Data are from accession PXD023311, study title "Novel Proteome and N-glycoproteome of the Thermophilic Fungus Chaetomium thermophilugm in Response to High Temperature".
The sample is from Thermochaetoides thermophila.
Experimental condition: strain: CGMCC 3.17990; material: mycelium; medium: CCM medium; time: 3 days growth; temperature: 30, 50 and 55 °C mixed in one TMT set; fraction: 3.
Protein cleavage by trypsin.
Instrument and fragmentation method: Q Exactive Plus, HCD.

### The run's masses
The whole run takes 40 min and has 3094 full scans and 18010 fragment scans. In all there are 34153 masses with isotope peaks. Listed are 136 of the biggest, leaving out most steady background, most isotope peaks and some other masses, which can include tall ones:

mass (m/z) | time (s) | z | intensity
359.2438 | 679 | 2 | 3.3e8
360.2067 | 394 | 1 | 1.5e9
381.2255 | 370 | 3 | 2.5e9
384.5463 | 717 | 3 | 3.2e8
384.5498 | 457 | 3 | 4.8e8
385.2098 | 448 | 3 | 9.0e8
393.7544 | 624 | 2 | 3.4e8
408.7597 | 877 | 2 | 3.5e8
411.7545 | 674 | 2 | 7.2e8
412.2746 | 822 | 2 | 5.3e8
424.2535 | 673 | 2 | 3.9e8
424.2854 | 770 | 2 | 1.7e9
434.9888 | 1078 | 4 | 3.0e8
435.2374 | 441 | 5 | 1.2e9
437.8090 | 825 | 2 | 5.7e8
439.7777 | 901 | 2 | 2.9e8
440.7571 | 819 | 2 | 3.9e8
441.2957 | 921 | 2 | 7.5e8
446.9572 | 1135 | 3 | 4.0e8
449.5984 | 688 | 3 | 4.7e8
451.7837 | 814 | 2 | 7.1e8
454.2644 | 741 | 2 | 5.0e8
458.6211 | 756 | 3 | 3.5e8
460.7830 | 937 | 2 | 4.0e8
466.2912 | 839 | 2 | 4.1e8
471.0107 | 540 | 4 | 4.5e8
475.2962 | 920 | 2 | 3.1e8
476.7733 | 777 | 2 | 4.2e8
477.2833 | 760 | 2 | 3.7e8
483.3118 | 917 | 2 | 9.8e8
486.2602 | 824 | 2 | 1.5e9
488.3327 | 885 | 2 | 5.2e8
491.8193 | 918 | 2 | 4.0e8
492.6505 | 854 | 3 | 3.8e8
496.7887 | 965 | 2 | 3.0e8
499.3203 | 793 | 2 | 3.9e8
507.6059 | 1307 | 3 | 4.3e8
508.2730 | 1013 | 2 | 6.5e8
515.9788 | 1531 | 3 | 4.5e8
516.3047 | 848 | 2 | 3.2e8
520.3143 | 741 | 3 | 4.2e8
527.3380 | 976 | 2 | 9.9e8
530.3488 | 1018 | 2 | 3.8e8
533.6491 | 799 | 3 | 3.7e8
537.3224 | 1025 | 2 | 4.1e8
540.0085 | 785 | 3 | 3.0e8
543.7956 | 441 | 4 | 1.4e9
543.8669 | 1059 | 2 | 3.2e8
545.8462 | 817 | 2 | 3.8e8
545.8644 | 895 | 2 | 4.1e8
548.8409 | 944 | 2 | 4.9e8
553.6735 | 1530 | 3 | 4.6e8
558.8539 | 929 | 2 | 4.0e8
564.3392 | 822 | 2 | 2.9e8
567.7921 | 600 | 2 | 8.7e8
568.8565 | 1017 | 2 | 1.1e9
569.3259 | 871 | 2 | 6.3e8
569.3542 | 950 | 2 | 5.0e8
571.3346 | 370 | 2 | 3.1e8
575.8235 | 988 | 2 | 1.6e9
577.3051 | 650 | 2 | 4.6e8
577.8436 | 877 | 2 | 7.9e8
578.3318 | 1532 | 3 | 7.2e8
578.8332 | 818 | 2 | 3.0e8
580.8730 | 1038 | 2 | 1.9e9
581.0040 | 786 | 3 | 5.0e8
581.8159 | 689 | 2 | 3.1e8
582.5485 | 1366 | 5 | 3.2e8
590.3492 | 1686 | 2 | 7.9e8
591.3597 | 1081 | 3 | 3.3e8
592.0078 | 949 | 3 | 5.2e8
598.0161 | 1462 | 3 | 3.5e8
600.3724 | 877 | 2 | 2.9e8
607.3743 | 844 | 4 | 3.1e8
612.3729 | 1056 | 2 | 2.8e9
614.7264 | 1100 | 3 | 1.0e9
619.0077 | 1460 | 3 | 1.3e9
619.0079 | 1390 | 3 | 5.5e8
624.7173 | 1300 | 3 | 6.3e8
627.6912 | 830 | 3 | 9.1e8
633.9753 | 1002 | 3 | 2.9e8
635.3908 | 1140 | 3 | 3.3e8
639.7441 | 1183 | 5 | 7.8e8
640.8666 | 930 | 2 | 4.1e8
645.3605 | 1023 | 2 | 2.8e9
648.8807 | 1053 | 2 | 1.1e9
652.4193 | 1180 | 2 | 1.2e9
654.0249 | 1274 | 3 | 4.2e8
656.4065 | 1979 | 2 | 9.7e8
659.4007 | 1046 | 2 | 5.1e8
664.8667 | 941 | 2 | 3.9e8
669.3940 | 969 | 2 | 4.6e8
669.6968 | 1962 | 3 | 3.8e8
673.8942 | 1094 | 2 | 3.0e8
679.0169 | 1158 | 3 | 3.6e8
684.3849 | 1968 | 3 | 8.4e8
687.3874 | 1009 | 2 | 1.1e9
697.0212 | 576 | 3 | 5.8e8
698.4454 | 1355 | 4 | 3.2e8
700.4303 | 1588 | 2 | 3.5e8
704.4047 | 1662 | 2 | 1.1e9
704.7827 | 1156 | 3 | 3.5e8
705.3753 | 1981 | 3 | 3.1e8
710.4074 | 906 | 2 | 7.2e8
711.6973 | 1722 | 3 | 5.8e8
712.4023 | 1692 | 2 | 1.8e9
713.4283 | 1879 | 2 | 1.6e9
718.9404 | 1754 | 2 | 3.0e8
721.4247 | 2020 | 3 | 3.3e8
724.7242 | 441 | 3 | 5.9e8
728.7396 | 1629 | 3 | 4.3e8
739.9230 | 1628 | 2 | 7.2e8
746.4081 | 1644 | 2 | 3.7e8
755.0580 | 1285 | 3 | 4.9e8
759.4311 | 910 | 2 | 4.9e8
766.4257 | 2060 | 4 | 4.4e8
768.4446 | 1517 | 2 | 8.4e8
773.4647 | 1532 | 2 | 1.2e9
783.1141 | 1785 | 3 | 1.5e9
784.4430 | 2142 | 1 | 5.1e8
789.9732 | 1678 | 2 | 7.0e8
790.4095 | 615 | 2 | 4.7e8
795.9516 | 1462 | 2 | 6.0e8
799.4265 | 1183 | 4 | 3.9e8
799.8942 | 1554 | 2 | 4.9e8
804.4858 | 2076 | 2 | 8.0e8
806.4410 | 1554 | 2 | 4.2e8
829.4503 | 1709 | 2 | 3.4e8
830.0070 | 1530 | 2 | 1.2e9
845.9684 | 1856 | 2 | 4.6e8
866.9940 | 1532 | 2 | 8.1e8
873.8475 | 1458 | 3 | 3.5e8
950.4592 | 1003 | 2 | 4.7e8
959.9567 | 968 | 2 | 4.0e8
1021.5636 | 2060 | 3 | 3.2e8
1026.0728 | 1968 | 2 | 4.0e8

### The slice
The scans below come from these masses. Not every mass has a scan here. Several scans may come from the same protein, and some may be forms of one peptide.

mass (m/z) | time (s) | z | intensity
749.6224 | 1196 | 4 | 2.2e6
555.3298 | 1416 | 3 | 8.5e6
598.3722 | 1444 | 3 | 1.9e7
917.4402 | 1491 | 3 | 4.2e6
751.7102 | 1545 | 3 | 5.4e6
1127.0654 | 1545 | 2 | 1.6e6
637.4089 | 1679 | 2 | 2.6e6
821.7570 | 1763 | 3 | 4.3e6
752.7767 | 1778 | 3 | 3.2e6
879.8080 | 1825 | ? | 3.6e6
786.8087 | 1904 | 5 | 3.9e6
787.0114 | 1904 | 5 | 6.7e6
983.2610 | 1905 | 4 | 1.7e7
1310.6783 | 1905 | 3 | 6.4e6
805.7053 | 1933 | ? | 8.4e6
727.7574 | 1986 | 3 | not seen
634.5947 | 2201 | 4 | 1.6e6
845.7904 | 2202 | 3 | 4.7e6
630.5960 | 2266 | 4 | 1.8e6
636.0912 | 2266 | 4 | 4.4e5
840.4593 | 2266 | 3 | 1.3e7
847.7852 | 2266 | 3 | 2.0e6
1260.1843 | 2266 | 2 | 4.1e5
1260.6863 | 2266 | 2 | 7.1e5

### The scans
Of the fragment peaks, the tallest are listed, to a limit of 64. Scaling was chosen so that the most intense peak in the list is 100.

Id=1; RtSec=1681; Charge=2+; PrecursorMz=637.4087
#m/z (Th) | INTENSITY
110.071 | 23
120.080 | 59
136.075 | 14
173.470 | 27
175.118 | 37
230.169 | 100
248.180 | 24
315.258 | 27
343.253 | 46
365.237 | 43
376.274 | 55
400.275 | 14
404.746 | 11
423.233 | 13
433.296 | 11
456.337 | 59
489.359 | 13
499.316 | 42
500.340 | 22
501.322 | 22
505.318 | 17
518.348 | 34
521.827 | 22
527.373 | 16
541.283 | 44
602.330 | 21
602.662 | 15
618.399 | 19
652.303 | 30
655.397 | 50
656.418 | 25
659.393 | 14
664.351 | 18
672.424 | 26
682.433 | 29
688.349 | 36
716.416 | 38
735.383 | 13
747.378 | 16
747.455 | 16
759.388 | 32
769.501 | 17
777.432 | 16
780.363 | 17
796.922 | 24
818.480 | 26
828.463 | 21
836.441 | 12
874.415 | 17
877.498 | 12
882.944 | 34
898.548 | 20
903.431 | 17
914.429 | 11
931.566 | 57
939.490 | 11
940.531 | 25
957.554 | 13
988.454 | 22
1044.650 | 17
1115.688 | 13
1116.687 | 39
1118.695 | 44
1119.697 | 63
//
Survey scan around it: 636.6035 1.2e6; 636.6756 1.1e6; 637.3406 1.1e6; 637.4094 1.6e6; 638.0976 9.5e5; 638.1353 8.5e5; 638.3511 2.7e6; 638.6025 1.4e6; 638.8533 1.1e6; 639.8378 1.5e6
Labelled peaks: 376.274 y(1) +K[TMT6plex] | 505.318 y(2) +E | 618.399 y(3) +L | 818.480 y(5) +AE | 931.566 y(6) +L | 343.253 b(1) +[TMT6plex]-I | 456.337 b(2) +L | 527.373 b(3) +A | 656.418 b(4) +E | 769.501 b(5) +L | 898.548 b(6) +E | 315.258 a(1) | 230.169 tag ion
Shortlist:
#1 [TMT6plex]-ILAELEK[TMT6plex]	60%
#2 [TMT6plex]-LLAEIEK[TMT6plex]	30%
#3 [TMT6plex]-LLAELEK[TMT6plex]	5%
Mass alone cannot separate the I and L versions.
From: ATP synthase subunit beta (CTHT_0006240, G0RYC9, Chaetomium thermophilum)

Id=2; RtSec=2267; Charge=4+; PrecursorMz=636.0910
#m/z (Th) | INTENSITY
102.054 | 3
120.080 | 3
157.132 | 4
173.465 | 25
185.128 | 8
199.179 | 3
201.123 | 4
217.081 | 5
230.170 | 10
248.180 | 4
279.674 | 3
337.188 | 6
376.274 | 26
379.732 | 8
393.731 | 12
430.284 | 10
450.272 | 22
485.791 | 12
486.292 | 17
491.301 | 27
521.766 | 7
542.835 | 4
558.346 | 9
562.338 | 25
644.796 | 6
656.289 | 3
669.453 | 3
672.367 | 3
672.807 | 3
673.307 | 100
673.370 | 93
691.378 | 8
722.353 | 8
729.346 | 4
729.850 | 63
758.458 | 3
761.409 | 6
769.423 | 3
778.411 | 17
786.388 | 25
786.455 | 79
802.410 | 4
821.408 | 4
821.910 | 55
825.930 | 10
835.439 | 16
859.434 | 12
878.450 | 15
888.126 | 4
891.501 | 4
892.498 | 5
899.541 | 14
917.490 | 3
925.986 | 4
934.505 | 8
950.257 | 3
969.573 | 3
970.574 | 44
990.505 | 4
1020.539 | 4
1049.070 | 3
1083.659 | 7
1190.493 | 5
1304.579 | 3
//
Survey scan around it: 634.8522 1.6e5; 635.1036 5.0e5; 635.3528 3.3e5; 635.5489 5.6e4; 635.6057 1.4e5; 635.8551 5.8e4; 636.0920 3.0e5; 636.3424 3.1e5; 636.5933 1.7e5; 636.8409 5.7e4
Labelled peaks: 376.274 y(1) +K[TMT6plex] | 491.301 y(2) +D | 562.338 y(3) +A | 691.378 y(4) +E | 778.411 y(5) +S | 891.501 y(6) +L | 1020.539 y(7) +E | 644.796 y(9) 2+ +MD[Cation:Na] | 673.307 y(10) 2+ +G | 729.850 y(11) 2+ +L | 786.388 y(12) 2+ +I | 821.910 y(13) 2+ +A | 878.450 y(14) 2+ +I | 430.284 b(2) +[TMT6plex]-SL | 558.346 b(3) +Q | 673.370 b(4) +D | 786.455 b(5) +I | 899.541 b(6) +I | 970.574 b(7) +A | 1083.659 b(8) +I | 337.188 y(4)-H2O 2+ | 925.986 y(15)-H2O 2+ | 769.423 b(5)-NH3 | 758.458 a(5) | 157.132 internal-IA-CO | 185.128 internal-IA | 201.123 internal-LS | 217.081 internal-SE | 102.054 imm(E) | 230.170 tag ion
Shortlist:
#1 [TMT6plex]-SLQDIIAILGMDELSEADK[TMT6plex] with a sodium ion in place of a proton (+21.982 Da) (unlocalised)	90%
From: ATP synthase subunit beta (CTHT_0006240, G0RYC9, Chaetomium thermophilum)

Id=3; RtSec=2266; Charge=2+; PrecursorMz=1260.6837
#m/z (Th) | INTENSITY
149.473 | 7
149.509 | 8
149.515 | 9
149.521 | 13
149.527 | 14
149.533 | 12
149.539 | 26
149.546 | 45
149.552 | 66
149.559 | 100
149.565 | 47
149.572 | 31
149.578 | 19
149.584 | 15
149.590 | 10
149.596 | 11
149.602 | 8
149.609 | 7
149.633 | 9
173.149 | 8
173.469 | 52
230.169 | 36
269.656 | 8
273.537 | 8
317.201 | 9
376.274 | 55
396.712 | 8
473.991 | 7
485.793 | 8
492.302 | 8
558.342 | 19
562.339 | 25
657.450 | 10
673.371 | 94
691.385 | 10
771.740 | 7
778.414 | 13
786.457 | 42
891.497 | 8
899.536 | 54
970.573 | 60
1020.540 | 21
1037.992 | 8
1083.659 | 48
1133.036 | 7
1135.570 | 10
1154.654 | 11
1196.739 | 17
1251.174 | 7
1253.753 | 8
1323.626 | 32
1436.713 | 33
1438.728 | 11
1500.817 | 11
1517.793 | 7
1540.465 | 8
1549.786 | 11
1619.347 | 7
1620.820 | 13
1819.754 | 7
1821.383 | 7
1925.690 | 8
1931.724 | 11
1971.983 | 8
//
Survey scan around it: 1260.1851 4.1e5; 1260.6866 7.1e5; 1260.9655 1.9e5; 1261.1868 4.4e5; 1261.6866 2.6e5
Labelled peaks: 376.274 y(1) +K[TMT6plex] | 562.339 y(3) +AD | 691.385 y(4) +E | 778.414 y(5) +S | 891.497 y(6) +L | 1020.540 y(7) +E | 1135.570 y(8) +D | 1323.626 y(10) +GM | 1436.713 y(11) +L | 1549.786 y(12) +I | 1620.820 y(13) +A | 317.201 b(1) +[TMT6plex]-S | 558.342 b(3) +LQ | 673.371 b(4) +D | 786.457 b(5) +I | 899.536 b(6) +I | 970.573 b(7) +A | 1083.659 b(8) +I | 1196.739 b(9) +L | 1253.753 b(10) +G | 1251.174 p-H2O 2+ | 230.169 tag ion
Shortlist:
#1 [TMT6plex]-SLQDIIAILGMDELSEADK[TMT6plex] as its M+1 isotope	99%
From: ATP synthase subunit beta (CTHT_0006240, G0RYC9, Chaetomium thermophilum)

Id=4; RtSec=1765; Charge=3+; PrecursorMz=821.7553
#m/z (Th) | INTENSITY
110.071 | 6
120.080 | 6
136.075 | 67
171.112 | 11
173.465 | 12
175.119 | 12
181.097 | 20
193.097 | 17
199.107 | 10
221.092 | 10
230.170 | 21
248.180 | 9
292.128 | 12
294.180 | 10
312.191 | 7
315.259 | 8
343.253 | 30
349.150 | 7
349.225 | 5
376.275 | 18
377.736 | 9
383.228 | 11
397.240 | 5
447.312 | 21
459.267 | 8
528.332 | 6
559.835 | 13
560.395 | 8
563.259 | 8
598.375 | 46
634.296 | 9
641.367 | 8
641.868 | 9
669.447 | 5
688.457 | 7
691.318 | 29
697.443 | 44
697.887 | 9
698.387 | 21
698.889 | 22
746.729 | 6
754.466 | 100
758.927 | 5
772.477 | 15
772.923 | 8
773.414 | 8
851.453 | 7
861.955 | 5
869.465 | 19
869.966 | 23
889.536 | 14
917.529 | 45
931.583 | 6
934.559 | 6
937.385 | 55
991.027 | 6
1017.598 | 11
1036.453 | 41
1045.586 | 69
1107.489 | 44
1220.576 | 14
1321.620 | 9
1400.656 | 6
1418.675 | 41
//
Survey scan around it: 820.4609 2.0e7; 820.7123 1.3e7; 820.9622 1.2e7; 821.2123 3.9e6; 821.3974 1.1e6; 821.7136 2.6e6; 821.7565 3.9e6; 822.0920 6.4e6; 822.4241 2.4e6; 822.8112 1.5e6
Labelled peaks: 175.119 y(1) +R | 563.259 y(4) +MQE | 634.296 y(5) +A | 691.318 y(6) +G | 937.385 y(8) +DM | 1036.453 y(9) +V | 1107.489 y(10) +A | 1220.576 y(11) +L | 1321.620 y(12) +T | 1418.675 y(13) +P | 343.253 b(1) +[TMT6plex]-I | 598.375 b(4) +PSA | 697.443 b(5) +V | 754.466 b(6) +G | 917.529 b(7) +Y | 1045.586 b(8) +Q | 1400.656 y(13)-H2O | 315.259 a(1) | 669.447 a(5) | 889.536 a(7) | 1017.598 a(8) | 171.112 internal-AV | 181.097 internal-PT-H2O | 193.097 internal-GY-CO | 199.107 internal-PT | 221.092 internal-GY | 292.128 internal-YQ | 294.180 internal-PTL-H2O | 312.191 internal-PTL | 349.150 internal-GYQ | 383.228 internal-PTLA | 136.075 imm(Y) | 230.170 tag ion
Shortlist:
#1 [TMT6plex]-IPSAVGYQPTLAVDMGAMQER	99%
From: ATP synthase subunit beta (CTHT_0006240, G0RYC9, Chaetomium thermophilum)

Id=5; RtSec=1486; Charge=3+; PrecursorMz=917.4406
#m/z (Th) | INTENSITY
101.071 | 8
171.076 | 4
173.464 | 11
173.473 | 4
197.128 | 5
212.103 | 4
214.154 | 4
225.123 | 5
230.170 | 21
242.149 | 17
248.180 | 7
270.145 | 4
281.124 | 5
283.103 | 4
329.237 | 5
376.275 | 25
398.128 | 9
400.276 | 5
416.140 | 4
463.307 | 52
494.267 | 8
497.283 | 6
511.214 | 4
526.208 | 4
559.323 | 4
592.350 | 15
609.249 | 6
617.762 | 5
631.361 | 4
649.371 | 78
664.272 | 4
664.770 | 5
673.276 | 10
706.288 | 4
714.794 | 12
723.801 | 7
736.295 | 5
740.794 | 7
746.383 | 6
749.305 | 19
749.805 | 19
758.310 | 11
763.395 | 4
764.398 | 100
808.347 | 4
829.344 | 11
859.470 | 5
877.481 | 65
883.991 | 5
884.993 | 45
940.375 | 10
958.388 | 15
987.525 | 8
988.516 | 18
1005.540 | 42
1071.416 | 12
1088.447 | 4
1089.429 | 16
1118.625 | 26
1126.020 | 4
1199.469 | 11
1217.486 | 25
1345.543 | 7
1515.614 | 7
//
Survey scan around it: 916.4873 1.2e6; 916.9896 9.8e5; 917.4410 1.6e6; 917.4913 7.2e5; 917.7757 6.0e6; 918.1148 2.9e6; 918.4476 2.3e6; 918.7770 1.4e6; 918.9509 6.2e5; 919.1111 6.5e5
Labelled peaks: 376.275 y(1) +K[TMT6plex] | 463.307 y(2) +S | 592.350 y(3) +E | 649.371 y(4) +G | 764.398 y(5) +D | 877.481 y(6) +L | 1005.540 y(7) +Q | 1118.625 y(8) +I | 416.140 b(4) | 829.344 b(7) +LYH | 958.388 b(8) +E | 1089.429 b(9) +M | 1217.486 b(10) +Q | 609.249 b(10) 2+ | 1345.543 b(11) +Q | 673.276 b(11) 2+ | 723.801 b(12) 2+ +T | 631.361 y(4)-H2O | 746.383 y(5)-H2O | 859.470 y(6)-H2O | 987.525 y(7)-H2O | 988.516 y(7)-NH3 | 494.267 y(7)-H2O 2+ | 283.103 b(3)-H2O | 398.128 b(4)-H2O | 511.214 b(5)-H2O | 940.375 b(8)-H2O | 1071.416 b(9)-H2O | 1199.469 b(10)-H2O | 664.272 b(11)-H2O 2+ | 714.794 b(12)-H2O 2+ | 1515.614 b(13)-H2O | 758.310 b(13)-H2O 2+ | 214.154 internal-IQ-CO | 242.149 internal-IQ | 526.208 internal-HEMQ | 101.071 imm(Q) | 230.170 tag ion | 664.770 b(11)-H2O 2+ isotope
Shortlist:
#1 EGNDLYHEMQQTSVIQLDGESK[TMT6plex]	99%
From: ATP synthase subunit beta (CTHT_0006240, G0RYC9, Chaetomium thermophilum)

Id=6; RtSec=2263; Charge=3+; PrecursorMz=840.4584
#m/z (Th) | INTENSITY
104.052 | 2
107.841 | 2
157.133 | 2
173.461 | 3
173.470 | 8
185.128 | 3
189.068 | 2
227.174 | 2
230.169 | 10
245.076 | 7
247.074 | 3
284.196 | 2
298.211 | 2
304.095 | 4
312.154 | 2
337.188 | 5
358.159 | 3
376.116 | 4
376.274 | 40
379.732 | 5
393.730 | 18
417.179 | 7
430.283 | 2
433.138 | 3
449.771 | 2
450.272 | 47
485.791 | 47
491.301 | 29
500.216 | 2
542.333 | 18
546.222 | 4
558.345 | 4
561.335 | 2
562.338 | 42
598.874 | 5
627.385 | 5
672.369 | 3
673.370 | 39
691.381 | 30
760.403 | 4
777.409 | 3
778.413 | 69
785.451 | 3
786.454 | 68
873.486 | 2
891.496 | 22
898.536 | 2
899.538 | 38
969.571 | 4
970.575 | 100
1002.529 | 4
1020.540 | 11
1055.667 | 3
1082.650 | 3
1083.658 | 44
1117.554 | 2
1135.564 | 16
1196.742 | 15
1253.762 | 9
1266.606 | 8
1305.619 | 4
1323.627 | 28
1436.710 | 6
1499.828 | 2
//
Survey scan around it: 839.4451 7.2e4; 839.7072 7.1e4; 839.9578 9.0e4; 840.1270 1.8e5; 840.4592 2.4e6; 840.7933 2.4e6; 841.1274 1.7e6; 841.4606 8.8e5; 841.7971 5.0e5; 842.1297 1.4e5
Compared with scan 2, this peptide measures about 21.98 Da lighter. Recurring here: that scan's b(8), y(1), y(2), y(3), y(4), y(5), y(6) and y(7).
Labelled peaks: 376.274 y(1) +K[TMT6plex] | 491.301 y(2) +D | 562.338 y(3) +A | 691.381 y(4) +E | 778.413 y(5) +S | 891.496 y(6) +L | 1020.540 y(7) +E | 1135.564 y(8) +D | 1266.606 y(9) +M | 1323.627 y(10) +G | 1436.710 y(11) +L | 430.283 b(2) +[TMT6plex]-SL | 558.345 b(3) +Q | 673.370 b(4) +D | 786.454 b(5) +I | 899.538 b(6) +I | 970.575 b(7) +A | 1083.658 b(8) +I | 1196.742 b(9) +L | 1253.762 b(10) +G | 1499.828 b(12) +MD | 337.188 y(4)-H2O 2+ | 760.403 y(5)-H2O | 873.486 y(6)-H2O | 1002.529 y(7)-H2O | 1117.554 y(8)-H2O | 1305.619 y(10)-H2O | 1055.667 a(8) | 157.133 internal-IA-CO | 185.128 internal-IA | 189.068 internal-GM | 227.174 internal-II | 245.076 internal-DE | 247.074 internal-MD | 284.196 internal-ILG | 298.211 internal-IIA | 304.095 internal-GMD | 358.159 internal-DEL | 376.116 internal-MDE | 417.179 internal-LGMD | 433.138 internal-GMDE | 104.052 imm(M) | 230.169 tag ion
Shortlist:
#1 [TMT6plex]-SLQDIIAILGMDELSEADK[TMT6plex]	99%
From: ATP synthase subunit beta (CTHT_0006240, G0RYC9, Chaetomium thermophilum)

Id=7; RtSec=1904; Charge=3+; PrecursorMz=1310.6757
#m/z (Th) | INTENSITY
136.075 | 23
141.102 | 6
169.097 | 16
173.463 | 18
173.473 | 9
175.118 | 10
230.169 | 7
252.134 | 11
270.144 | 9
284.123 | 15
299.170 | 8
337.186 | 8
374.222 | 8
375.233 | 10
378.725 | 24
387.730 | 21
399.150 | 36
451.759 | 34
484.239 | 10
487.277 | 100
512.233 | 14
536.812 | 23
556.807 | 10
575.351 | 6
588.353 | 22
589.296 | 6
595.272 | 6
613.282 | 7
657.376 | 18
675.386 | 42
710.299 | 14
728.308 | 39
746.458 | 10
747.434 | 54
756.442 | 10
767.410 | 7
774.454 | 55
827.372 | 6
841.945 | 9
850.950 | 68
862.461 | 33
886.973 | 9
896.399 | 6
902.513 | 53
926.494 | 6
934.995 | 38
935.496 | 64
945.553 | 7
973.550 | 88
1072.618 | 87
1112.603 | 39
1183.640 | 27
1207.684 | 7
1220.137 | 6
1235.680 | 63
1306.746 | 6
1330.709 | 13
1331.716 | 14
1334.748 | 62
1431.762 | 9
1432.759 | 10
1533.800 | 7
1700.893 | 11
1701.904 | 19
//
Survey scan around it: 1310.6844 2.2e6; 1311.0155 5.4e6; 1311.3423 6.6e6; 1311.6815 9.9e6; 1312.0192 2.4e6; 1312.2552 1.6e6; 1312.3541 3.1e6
Labelled peaks: 175.118 y(1) +R | 375.233 y(3) +LS | 575.351 y(5) +TV | 747.434 y(7) +AT | 862.461 y(8) +D | 1112.603 y(10) +HL | 556.807 y(10) 2+ | 1183.640 y(11) +A | 1330.709 y(12) +F | 1431.762 y(13) +T | 1700.893 y(16) +PAT | 850.950 y(16) 2+ | 934.995 y(18) 2+ +PA | 374.222 b(2) +[TMT6plex]-GS | 588.353 b(4) +IT | 675.386 b(5) +S | 774.454 b(6) +V | 902.513 b(7) +Q | 973.550 b(8) +A | 1072.618 b(9) +V | 1235.680 b(10) +Y | 1334.748 b(11) +V | 841.945 y(16)-H2O 2+ | 657.376 b(5)-H2O | 756.442 b(6)-H2O | 746.458 a(6) | 945.553 a(8) | 1207.684 a(10) | 1306.746 a(11) | 141.102 internal-PA-CO | 169.097 internal-PA | 252.134 internal-PAT-H2O | 270.144 internal-PAT | 284.123 internal-PAD | 299.170 internal-VQA | 337.186 internal-PAPA | 399.150 internal-PADD | 512.233 internal-PADDL | 589.296 internal-PATTFA | 613.282 internal-PADDLT | 136.075 imm(Y) | 230.169 tag ion | 935.496 y(18) 2+ isotope | 1331.716 y(12) isotope | 1432.759 y(13) isotope | 1701.904 y(16) isotope
Shortlist:
#1 [TMT6plex]-GSITSVQAVYVPADDLTDPAPATTFAHLDATTVLSR	99%
From: ATP synthase subunit beta (CTHT_0006240, G0RYC9, Chaetomium thermophilum)

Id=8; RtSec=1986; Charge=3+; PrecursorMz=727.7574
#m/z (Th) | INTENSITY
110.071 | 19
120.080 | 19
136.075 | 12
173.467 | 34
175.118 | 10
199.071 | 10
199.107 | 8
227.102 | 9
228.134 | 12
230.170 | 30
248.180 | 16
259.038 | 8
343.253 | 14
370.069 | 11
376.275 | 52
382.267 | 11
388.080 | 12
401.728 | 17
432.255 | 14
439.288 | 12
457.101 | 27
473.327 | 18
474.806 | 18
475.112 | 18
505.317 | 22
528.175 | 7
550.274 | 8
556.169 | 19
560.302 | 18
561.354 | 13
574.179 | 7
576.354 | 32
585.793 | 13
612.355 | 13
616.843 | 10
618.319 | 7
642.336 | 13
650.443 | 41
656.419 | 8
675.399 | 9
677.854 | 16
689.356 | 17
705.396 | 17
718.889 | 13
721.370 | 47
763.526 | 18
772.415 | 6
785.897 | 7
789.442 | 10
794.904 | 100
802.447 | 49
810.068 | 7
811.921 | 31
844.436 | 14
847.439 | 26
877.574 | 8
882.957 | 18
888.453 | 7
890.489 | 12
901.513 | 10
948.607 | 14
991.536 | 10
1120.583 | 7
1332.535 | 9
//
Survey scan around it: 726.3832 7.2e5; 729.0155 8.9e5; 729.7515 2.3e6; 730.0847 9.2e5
Labelled peaks: 376.275 y(1) +K[TMT6plex] | 561.354 y(3) +GQ | 675.399 y(4) +N | 789.442 y(5) +N | 890.489 y(6) +T | 991.536 y(7) +T | 1120.583 y(8) +E | 343.253 b(1) +[TMT6plex]-L | 650.443 b(4) +PPI | 763.526 b(5) +L | 877.574 b(6) +N | 948.607 b(7) +A | 772.415 y(5)-NH3 | 230.170 tag ion
Shortlist:
#1 [TMT6plex]-LPPILNALETTNNGQK[TMT6plex]	99%
From: ATP synthase subunit beta (CTHT_0006240, G0RYC9, Chaetomium thermophilum)

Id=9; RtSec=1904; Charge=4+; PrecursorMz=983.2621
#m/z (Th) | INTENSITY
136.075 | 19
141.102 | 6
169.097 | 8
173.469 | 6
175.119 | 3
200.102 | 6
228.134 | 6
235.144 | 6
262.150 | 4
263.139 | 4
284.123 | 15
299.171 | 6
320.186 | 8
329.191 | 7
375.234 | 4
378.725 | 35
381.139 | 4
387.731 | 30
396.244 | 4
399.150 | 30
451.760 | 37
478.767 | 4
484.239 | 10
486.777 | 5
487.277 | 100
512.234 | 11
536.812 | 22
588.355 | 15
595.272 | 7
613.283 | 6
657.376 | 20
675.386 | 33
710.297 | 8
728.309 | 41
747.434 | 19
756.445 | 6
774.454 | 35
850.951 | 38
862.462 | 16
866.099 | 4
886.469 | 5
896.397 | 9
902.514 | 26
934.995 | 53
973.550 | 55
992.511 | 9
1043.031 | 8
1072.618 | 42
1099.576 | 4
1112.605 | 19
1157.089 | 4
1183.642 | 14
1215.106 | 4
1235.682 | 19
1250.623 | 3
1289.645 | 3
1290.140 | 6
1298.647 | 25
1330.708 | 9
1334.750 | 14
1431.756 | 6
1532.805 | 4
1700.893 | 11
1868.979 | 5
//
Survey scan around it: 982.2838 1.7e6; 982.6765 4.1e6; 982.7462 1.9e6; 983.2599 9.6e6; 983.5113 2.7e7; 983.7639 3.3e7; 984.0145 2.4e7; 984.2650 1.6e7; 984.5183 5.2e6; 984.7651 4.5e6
The same neutral mass as scan 7, at another charge and at about the same time. Shared peaks include that scan's y(8), y(10), y(11), y(12), y(13), y(16), y(16) 2+ and y(18) 2+.
Labelled peaks: 175.119 y(1) +R | 262.150 y(2) +S | 375.234 y(3) +L | 747.434 y(7) | 862.462 y(8) +D | 1112.605 y(10) +HL | 1183.642 y(11) +A | 1330.708 y(12) +F | 1431.756 y(13) +T | 1532.805 y(14) +T | 1700.893 y(16) +PA | 850.951 y(16) 2+ | 886.469 y(17) 2+ +A | 1868.979 y(18) +P | 934.995 y(18) 2+ | 992.511 y(19) 2+ +D | 1043.031 y(20) 2+ +T | 1099.576 y(21) 2+ +L | 1157.089 y(22) 2+ +D | 1298.647 y(25) 2+ +PAD | 866.099 y(25) 3+ | 588.355 b(4) | 675.386 b(5) +S | 774.454 b(6) +V | 902.514 b(7) +Q | 973.550 b(8) +A | 1072.618 b(9) +V | 1235.682 b(10) +Y | 1334.750 b(11) +V | 1289.645 y(25)-H2O 2+ | 1290.140 y(25)-NH3 2+ | 657.376 b(5)-H2O | 756.445 b(6)-H2O | 141.102 internal-PA-CO | 169.097 internal-PA | 200.102 internal-QA | 228.134 internal-VQ | 235.144 internal-VY-CO | 263.139 internal-VY | 284.123 internal-PAD | 299.171 internal-VQA | 399.150 internal-PADD | 512.234 internal-PADDL | 613.283 internal-PADDLT | 136.075 imm(Y)
Shortlist:
#1 [TMT6plex]-GSITSVQAVYVPADDLTDPAPATTFAHLDATTVLSR	99%
From: ATP synthase subunit beta (CTHT_0006240, G0RYC9, Chaetomium thermophilum)

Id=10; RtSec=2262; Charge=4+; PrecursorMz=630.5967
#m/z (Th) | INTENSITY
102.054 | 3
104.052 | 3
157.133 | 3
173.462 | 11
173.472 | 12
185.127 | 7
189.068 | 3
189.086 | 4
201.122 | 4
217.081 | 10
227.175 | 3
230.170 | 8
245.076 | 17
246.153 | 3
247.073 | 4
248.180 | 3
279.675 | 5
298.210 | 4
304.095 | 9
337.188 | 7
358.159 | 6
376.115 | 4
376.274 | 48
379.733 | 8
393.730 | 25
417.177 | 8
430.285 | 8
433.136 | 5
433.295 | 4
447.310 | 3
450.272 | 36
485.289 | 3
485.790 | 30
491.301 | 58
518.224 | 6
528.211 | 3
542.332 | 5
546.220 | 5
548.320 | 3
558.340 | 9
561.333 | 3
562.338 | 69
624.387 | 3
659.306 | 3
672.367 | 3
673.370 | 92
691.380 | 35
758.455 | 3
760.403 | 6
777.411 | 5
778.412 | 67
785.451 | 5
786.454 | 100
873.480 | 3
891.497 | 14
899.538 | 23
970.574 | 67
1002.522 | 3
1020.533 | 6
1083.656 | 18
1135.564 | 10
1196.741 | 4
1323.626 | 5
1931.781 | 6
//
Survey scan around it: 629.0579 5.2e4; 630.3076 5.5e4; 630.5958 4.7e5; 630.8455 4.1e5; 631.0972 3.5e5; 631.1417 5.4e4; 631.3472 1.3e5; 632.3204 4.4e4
Same neutral mass as scan 6, in a different charge state and at about the same time. Recurring here: scan 6's y(2), y(3), y(4), y(5), y(6), y(7), y(8) and y(10).
Labelled peaks: 376.274 y(1) +K[TMT6plex] | 491.301 y(2) +D | 246.153 y(2) 2+ | 562.338 y(3) +A | 691.380 y(4) +E | 778.412 y(5) +S | 891.497 y(6) +L | 1020.533 y(7) +E | 1135.564 y(8) +D | 1323.626 y(10) +GM | 430.285 b(2) +[TMT6plex]-SL | 558.340 b(3) +Q | 673.370 b(4) +D | 786.454 b(5) +I | 899.538 b(6) +I | 970.574 b(7) +A | 1083.656 b(8) +I | 1196.741 b(9) +L | 337.188 y(4)-H2O 2+ | 760.403 y(5)-H2O | 873.480 y(6)-H2O | 1002.522 y(7)-H2O | 758.455 a(5) | 157.133 internal-IA-CO | 185.127 internal-IA | 189.068 internal-GM | 189.086 internal-SE-CO | 201.122 internal-LS | 217.081 internal-SE | 227.175 internal-II | 245.076 internal-DE | 247.073 internal-MD | 298.210 internal-IIA | 304.095 internal-GMD | 358.159 internal-DEL | 376.115 internal-MDE | 417.177 internal-LGMD | 433.136 internal-GMDE | 102.054 imm(E) | 104.052 imm(M) | 230.170 tag ion
Shortlist:
#1 [TMT6plex]-SLQDIIAILGMDELSEADK[TMT6plex]	99%
From: ATP synthase subunit beta (CTHT_0006240, G0RYC9, Chaetomium thermophilum)

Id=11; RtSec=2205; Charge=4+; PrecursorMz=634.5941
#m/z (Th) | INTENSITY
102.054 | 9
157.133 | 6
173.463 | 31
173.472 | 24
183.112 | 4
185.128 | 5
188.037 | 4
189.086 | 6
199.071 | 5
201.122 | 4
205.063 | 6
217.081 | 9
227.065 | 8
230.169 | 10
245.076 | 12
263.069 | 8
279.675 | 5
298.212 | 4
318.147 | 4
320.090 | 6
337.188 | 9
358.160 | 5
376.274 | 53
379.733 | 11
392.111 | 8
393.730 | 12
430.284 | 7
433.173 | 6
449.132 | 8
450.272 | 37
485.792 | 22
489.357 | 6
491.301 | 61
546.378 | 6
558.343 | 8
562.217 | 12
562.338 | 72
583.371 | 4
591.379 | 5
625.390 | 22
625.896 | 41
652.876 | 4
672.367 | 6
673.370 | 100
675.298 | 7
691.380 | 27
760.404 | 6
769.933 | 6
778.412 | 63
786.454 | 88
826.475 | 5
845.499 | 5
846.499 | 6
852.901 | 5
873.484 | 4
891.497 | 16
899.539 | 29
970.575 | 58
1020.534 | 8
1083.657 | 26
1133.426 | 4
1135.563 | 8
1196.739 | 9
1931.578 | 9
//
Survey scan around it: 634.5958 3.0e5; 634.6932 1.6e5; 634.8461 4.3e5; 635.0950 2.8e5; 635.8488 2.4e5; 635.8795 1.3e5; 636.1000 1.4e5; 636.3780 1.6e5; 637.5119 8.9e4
Relative to scan 10, this peptide measures about 15.99 Da heavier. The peaks in common include scan 10's y(1), y(2), y(3), y(4), y(5), y(6), y(7) and y(8).
Labelled peaks: 376.274 y(1) +K[TMT6plex] | 491.301 y(2) +D | 562.338 y(3) +A | 691.380 y(4) +E | 778.412 y(5) +S | 891.497 y(6) +L | 1020.534 y(7) +E | 1135.563 y(8) +D | 430.284 b(2) +[TMT6plex]-SL | 558.343 b(3) +Q | 673.370 b(4) +D | 786.454 b(5) +I | 899.539 b(6) +I | 970.575 b(7) +A | 1083.657 b(8) +I | 1196.739 b(9) +L | 337.188 y(4)-H2O 2+ | 760.404 y(5)-H2O | 873.484 y(6)-H2O | 157.133 internal-IA-CO | 183.112 internal-LS-H2O | 185.128 internal-IA | 189.086 internal-SE-CO | 199.071 internal-SE-H2O | 201.122 internal-LS | 205.063 internal-GM[Oxidation] | 217.081 internal-SE | 227.065 internal-DE-H2O | 245.076 internal-DE | 263.069 internal-M[Oxidation]D | 298.212 internal-IIA | 318.147 internal-LGM[Oxidation] | 320.090 internal-GM[Oxidation]D | 358.160 internal-DEL | 392.111 internal-M[Oxidation]DE | 433.173 internal-LGM[Oxidation]D | 449.132 internal-GM[Oxidation]DE | 102.054 imm(E) | 230.169 tag ion
Shortlist:
#1 [TMT6plex]-SLQDIIAILGM[Oxidation]DELSEADK[TMT6plex]	99%
From: ATP synthase subunit beta (CTHT_0006240, G0RYC9, Chaetomium thermophilum)

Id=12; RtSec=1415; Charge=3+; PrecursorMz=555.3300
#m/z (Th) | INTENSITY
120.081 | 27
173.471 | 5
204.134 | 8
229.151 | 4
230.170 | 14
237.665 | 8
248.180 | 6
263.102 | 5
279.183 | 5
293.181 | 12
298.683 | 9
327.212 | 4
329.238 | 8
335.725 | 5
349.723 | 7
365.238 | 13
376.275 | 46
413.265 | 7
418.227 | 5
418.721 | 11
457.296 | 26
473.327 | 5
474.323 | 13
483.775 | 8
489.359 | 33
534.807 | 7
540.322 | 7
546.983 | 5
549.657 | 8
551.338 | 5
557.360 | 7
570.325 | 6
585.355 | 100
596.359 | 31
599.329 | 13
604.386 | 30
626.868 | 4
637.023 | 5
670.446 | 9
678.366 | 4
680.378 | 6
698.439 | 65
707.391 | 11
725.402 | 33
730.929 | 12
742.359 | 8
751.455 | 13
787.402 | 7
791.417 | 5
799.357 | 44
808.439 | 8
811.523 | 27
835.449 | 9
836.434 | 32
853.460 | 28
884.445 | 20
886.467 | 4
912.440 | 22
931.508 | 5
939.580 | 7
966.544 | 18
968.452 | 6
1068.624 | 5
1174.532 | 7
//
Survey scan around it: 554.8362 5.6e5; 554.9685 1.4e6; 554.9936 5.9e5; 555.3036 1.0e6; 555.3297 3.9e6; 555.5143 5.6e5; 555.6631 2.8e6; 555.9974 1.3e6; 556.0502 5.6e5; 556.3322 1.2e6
Labelled peaks: none
Shortlist: no reliable match

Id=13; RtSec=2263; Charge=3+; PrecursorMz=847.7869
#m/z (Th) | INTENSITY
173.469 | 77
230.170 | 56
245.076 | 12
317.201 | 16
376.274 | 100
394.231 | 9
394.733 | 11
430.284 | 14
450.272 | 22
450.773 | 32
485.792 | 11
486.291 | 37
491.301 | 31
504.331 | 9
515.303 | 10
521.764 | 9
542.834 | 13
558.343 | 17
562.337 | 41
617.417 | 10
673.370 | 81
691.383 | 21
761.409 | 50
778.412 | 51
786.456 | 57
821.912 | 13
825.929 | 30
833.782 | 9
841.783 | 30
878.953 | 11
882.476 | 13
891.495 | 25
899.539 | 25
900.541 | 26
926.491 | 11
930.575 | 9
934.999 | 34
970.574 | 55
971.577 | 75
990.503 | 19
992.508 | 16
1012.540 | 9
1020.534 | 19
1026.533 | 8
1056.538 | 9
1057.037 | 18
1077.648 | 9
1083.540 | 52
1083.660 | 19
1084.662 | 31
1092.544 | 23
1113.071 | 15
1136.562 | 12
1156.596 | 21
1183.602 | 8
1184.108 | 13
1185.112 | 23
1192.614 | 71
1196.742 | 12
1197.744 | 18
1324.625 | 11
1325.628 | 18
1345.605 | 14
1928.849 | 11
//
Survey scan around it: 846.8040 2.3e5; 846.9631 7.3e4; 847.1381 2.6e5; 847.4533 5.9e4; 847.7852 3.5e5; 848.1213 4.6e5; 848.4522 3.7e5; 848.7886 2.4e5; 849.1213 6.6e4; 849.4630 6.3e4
The same neutral mass as scan 2, at another charge and at about the same time. Shared peaks include scan 2's y(1), y(2), y(3), y(4), y(5), y(6), y(7) and y(13) 2+.
Labelled peaks: 376.274 y(1) +K[TMT6plex] | 491.301 y(2) +D | 562.337 y(3) +A | 691.383 y(4) +E | 778.412 y(5) +S | 891.495 y(6) +L | 1020.534 y(7) +E | 1345.605 y(10) +GMD[Cation:Na] | 821.912 y(13) 2+ +AIL | 934.999 y(15) 2+ +II | 992.508 y(16) 2+ +D | 1056.538 y(17) 2+ +Q | 1113.071 y(18) 2+ +L | 317.201 b(1) +[TMT6plex]-S | 430.284 b(2) +L | 558.343 b(3) +Q | 673.370 b(4) +D | 786.456 b(5) +I | 899.539 b(6) +I | 970.574 b(7) +A | 1083.660 b(8) +I | 1196.742 b(9) +L | 926.491 y(15)-NH3 2+ | 841.783 p-H2O 3+ | 230.170 tag ion | 900.541 b(6) isotope | 1057.037 y(17) 2+ isotope | 1197.744 b(9) isotope
Shortlist:
#1 [TMT6plex]-SLQDIIAILGMDELSEADK[TMT6plex] with a sodium ion in place of a proton (+21.982 Da) (unlocalised)	90%
From: ATP synthase subunit beta (CTHT_0006240, G0RYC9, Chaetomium thermophilum)

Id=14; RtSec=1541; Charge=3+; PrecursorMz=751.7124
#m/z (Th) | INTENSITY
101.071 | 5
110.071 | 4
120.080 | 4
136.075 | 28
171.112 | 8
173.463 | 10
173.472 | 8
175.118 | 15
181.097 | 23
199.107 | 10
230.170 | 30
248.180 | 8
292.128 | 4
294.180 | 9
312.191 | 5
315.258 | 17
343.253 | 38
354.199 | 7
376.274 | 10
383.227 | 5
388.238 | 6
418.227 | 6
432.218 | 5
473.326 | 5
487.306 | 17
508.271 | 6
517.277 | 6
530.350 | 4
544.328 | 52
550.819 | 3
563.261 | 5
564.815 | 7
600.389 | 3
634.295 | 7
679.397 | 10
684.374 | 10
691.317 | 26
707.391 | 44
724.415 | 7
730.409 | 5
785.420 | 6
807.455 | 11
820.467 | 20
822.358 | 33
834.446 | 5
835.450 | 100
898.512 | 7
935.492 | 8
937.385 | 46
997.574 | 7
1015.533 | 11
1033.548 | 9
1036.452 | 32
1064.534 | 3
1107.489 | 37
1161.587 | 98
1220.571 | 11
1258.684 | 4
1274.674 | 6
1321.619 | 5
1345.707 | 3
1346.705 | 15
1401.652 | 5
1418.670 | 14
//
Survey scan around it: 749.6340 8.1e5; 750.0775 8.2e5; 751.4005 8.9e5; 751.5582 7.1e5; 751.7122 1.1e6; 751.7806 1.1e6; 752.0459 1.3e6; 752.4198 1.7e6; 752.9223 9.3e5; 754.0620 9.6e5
Against scan 4, this peptide measures about 210.13 Da lighter. Recurring here: scan 4's y(5), y(6), y(8), y(9), y(10), y(11), y(12) and y(13). Shifted by that mass: scan 4's b(4) to 388.238 (b(2) here), b(5) to 487.306 (b(3) here), b(6) to 544.328 (b(4) here), b(7) to 707.391 (b(5) here), b(8) to 835.450 (b(6) here).
Labelled peaks: 175.118 y(1) +R | 432.218 y(3) +QE | 563.261 y(4) +M | 634.295 y(5) +A | 691.317 y(6) +G | 822.358 y(7) +M | 937.385 y(8) +D | 1036.452 y(9) +V | 1107.489 y(10) +A | 1220.571 y(11) +L | 1321.619 y(12) +T | 1418.670 y(13) +P | 388.238 b(2) +[TMT6plex]-SA | 487.306 b(3) +V | 544.328 b(4) +G | 707.391 b(5) +Y | 835.450 b(6) +Q | 1033.548 b(8) +PT | 1401.652 y(13)-NH3 | 1015.533 b(8)-H2O | 679.397 a(5) | 807.455 a(6) | 171.112 internal-AV | 181.097 internal-PT-H2O | 199.107 internal-PT | 292.128 internal-YQ | 294.180 internal-PTL-H2O | 312.191 internal-PTL | 383.227 internal-PTLA | 101.071 imm(Q) | 136.075 imm(Y) | 230.170 tag ion
Shortlist:
#1 [TMT6plex]-SAVGYQPTLAVDMGAMQER	99%
From: ATP synthase subunit beta (CTHT_0006240, G0RYC9, Chaetomium thermophilum)

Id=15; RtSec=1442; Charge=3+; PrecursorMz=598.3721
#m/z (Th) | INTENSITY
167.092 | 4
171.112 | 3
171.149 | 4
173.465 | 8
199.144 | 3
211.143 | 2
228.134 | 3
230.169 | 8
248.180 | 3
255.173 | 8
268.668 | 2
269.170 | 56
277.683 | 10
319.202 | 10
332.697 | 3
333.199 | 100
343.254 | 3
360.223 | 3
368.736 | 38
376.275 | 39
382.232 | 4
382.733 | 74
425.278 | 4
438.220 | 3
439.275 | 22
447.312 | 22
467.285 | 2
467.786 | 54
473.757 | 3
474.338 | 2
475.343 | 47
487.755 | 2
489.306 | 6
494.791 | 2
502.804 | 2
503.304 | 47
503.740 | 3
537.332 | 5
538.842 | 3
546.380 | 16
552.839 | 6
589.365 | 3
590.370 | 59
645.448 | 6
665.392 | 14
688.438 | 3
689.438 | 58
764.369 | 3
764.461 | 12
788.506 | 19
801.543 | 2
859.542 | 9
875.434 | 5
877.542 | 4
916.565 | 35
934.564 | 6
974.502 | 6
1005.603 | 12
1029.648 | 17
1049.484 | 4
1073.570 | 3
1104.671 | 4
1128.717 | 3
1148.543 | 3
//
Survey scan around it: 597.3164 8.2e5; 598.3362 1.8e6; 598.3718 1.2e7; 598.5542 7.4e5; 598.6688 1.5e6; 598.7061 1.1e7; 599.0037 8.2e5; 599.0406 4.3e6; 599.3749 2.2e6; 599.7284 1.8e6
Labelled peaks: 376.275 y(1) +K[TMT6plex] | 475.343 y(2) +V | 590.370 y(3) +D | 689.438 y(4) +V | 788.506 y(5) +V | 859.542 y(6) +A | 916.565 y(7) +G | 1029.648 y(8) +I | 1128.717 y(9) +V | 343.254 b(1) +[TMT6plex]-I | 537.332 b(2) +H[Carbamidomethyl] | 269.170 b(2) 2+ | 665.392 b(3) +Q | 333.199 b(3) 2+ | 764.461 b(4) +V | 382.733 b(4) 2+ | 877.542 b(5) +I | 439.275 b(5) 2+ | 934.564 b(6) +G | 467.786 b(6) 2+ | 1005.603 b(7) +A | 503.304 b(7) 2+ | 1104.671 b(8) +V | 552.839 b(8) 2+ | 494.791 b(7)-NH3 2+ | 171.112 internal-IG | 171.149 internal-VV-CO | 199.144 internal-VV | 228.134 internal-QV | 230.169 tag ion
Shortlist:
#1 [TMT6plex]-IH[Carbamidomethyl]QVIGAVVDVK[TMT6plex]	90%
From: ATP synthase subunit beta (CTHT_0006240, G0RYC9, Chaetomium thermophilum)

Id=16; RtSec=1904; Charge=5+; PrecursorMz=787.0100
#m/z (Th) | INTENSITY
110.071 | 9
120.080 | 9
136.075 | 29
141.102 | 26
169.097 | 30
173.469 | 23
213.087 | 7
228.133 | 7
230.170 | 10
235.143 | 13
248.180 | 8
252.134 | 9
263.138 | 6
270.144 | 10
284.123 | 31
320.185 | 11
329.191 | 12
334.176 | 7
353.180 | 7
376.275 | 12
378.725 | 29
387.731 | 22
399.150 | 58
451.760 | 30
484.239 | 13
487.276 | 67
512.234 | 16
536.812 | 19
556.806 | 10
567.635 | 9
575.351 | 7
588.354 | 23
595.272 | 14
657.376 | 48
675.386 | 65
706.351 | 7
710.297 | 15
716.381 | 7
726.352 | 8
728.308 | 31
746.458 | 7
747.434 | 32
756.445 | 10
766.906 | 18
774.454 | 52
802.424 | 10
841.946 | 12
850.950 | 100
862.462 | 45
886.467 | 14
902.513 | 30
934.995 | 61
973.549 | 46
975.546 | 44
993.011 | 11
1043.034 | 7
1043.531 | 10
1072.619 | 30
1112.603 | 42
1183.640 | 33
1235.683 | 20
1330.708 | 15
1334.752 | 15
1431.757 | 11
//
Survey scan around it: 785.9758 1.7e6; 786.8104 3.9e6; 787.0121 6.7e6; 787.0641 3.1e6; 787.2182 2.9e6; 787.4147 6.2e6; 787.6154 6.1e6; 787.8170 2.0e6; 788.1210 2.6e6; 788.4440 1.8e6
Labelled peaks: 575.351 y(5) | 747.434 y(7) +AT | 862.462 y(8) +D | 975.546 y(9) +L | 1112.603 y(10) +H | 556.806 y(10) 2+ | 1183.640 y(11) +A | 1330.708 y(12) +F | 1431.757 y(13) +T | 716.381 y(13) 2+ | 766.906 y(14) 2+ +T | 802.424 y(15) 2+ +A | 850.950 y(16) 2+ +P | 567.635 y(16) 3+ | 886.467 y(17) 2+ +A | 934.995 y(18) 2+ +P | 1043.034 y(20) 2+ +TD | 588.354 b(4) | 675.386 b(5) +S | 774.454 b(6) +V | 902.513 b(7) +Q | 973.549 b(8) +A | 1072.619 b(9) +V | 1235.683 b(10) +Y | 1334.752 b(11) +V | 841.946 y(16)-H2O 2+ | 657.376 b(5)-H2O | 756.445 b(6)-H2O | 746.458 a(6) | 141.102 internal-PA-CO | 169.097 internal-PA | 213.087 internal-DP | 228.133 internal-VQ | 235.143 internal-VY-CO | 252.134 internal-PAT-H2O | 263.138 internal-VY | 270.144 internal-PAT | 284.123 internal-PAD | 334.176 internal-AVY | 399.150 internal-PADD | 512.234 internal-PADDL | 110.071 imm(H) | 120.080 imm(F) | 136.075 imm(Y) | 230.170 tag ion | 1043.531 y(20) 2+ isotope
Shortlist:
#1 [TMT6plex]-GSITSVQAVYVPADDLTDPAPATTFAHLDATTVLSR as its M+1 isotope	99%
From: ATP synthase subunit beta (CTHT_0006240, G0RYC9, Chaetomium thermophilum)

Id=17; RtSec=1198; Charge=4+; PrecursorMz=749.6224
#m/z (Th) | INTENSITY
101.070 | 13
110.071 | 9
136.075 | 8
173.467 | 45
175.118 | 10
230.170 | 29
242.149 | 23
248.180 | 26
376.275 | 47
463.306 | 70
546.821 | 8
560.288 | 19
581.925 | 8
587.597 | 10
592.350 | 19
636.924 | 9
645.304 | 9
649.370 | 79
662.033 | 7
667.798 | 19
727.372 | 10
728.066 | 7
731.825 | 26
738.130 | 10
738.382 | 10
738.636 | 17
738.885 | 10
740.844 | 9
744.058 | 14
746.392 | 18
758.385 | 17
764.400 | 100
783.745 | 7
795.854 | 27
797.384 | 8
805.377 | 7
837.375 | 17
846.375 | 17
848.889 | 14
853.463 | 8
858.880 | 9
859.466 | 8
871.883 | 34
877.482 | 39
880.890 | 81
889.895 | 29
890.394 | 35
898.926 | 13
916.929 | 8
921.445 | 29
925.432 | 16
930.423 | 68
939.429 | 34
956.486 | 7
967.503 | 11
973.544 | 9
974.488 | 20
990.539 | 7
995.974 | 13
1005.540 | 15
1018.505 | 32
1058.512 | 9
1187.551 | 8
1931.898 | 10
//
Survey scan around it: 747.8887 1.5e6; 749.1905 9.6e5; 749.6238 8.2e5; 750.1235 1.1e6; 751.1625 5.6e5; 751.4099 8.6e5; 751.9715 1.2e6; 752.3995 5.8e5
Compared with scan 5, this peptide measures about 245.16 Da heavier. Shared peaks include that scan's y(1), y(2), y(3), y(4), y(5), y(6) and y(7). Shifted by that mass, divided by the ion's charge: that scan's b(10) 2+ to 731.825, b(11) 2+ to 795.854, b(12) 2+ to 846.375.
Labelled peaks: 376.275 y(1) +K[TMT6plex] | 463.306 y(2) +S | 592.350 y(3) +E | 649.370 y(4) +G | 764.400 y(5) +D | 877.482 y(6) +L | 1005.540 y(7) +Q | 645.304 b(4) | 758.385 b(5) +L | 921.445 b(6) +Y | 1058.512 b(7) +H | 1187.551 b(8) +E | 667.798 b(9) 2+ +M[Oxidation] | 731.825 b(10) 2+ +Q | 795.854 b(11) 2+ +Q | 846.375 b(12) 2+ +T | 889.895 b(13) 2+ +S | 939.429 b(14) 2+ +V | 995.974 b(15) 2+ +I | 746.392 y(5)-H2O | 859.466 y(6)-H2O | 837.375 b(12)-H2O 2+ | 880.890 b(13)-H2O 2+ | 930.423 b(14)-H2O 2+ | 242.149 internal-IQ | 101.070 imm(Q) | 110.071 imm(H) | 136.075 imm(Y) | 230.170 tag ion | 890.394 b(13) 2+ isotope
Shortlist:
#1 [TMT6plex]-EGNDLYHEM[Oxidation]QQTSVIQLDGESK[TMT6plex]	99%
From: ATP synthase subunit beta (CTHT_0006240, G0RYC9, Chaetomium thermophilum)

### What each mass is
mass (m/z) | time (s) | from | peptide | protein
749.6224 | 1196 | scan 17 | [TMT6plex]-EGNDLYHEM[Oxidation]QQTSVIQLDGESK[TMT6plex] | ATP synthase subunit beta (G0RYC9)
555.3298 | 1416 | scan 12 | not assigned | -
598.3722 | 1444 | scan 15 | [TMT6plex]-IH[Carbamidomethyl]QVIGAVVDVK[TMT6plex] | ATP synthase subunit beta (G0RYC9)
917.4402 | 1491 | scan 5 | EGNDLYHEMQQTSVIQLDGESK[TMT6plex] | ATP synthase subunit beta (G0RYC9)
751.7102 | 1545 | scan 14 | [TMT6plex]-SAVGYQPTLAVDMGAMQER | ATP synthase subunit beta (G0RYC9)
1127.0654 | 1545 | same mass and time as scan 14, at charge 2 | [TMT6plex]-SAVGYQPTLAVDMGAMQER | ATP synthase subunit beta (G0RYC9)
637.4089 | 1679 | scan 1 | [TMT6plex]-ILAELEK[TMT6plex] (I or L uncertain) | ATP synthase subunit beta (G0RYC9)
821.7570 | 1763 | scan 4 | [TMT6plex]-IPSAVGYQPTLAVDMGAMQER | ATP synthase subunit beta (G0RYC9)
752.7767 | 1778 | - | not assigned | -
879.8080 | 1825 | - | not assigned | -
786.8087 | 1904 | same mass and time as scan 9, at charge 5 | [TMT6plex]-GSITSVQAVYVPADDLTDPAPATTFAHLDATTVLSR | ATP synthase subunit beta (G0RYC9)
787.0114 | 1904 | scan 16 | [TMT6plex]-GSITSVQAVYVPADDLTDPAPATTFAHLDATTVLSR as its M+1 isotope | ATP synthase subunit beta (G0RYC9)
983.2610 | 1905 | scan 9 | [TMT6plex]-GSITSVQAVYVPADDLTDPAPATTFAHLDATTVLSR | ATP synthase subunit beta (G0RYC9)
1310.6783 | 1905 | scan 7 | [TMT6plex]-GSITSVQAVYVPADDLTDPAPATTFAHLDATTVLSR | ATP synthase subunit beta (G0RYC9)
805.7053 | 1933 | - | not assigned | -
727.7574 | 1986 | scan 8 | [TMT6plex]-LPPILNALETTNNGQK[TMT6plex] | ATP synthase subunit beta (G0RYC9)
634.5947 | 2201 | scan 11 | [TMT6plex]-SLQDIIAILGM[Oxidation]DELSEADK[TMT6plex] | ATP synthase subunit beta (G0RYC9)
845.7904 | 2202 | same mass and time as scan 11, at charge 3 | [TMT6plex]-SLQDIIAILGM[Oxidation]DELSEADK[TMT6plex] | ATP synthase subunit beta (G0RYC9)
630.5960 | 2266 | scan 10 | [TMT6plex]-SLQDIIAILGMDELSEADK[TMT6plex] | ATP synthase subunit beta (G0RYC9)
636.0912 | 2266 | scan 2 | [TMT6plex]-SLQDIIAILGMDELSEADK[TMT6plex] plus a sodium ion in place of a proton (+21.982 Da), site not determined | ATP synthase subunit beta (G0RYC9)
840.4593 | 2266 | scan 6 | [TMT6plex]-SLQDIIAILGMDELSEADK[TMT6plex] | ATP synthase subunit beta (G0RYC9)
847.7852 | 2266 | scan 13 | [TMT6plex]-SLQDIIAILGMDELSEADK[TMT6plex] and a sodium ion in place of a proton (+21.982 Da), position not fixed by the fragments | ATP synthase subunit beta (G0RYC9)
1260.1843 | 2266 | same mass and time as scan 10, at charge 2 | [TMT6plex]-SLQDIIAILGMDELSEADK[TMT6plex] | ATP synthase subunit beta (G0RYC9)
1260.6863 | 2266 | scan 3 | [TMT6plex]-SLQDIIAILGMDELSEADK[TMT6plex] as its M+1 isotope | ATP synthase subunit beta (G0RYC9)

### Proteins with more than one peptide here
- Scans 1, 2, 3, 4, 5, 6, 7, 8, 9, 10, 11, 13, 14, 15, 16 and 17: 8 peptides of ATP synthase subunit beta (CTHT_0006240, G0RYC9, Chaetomium thermophilum). These scans cover residues 55-66, 72-87, 235-256, 317-337, 344-379, 425-443 and 515-521 of its 524 residues.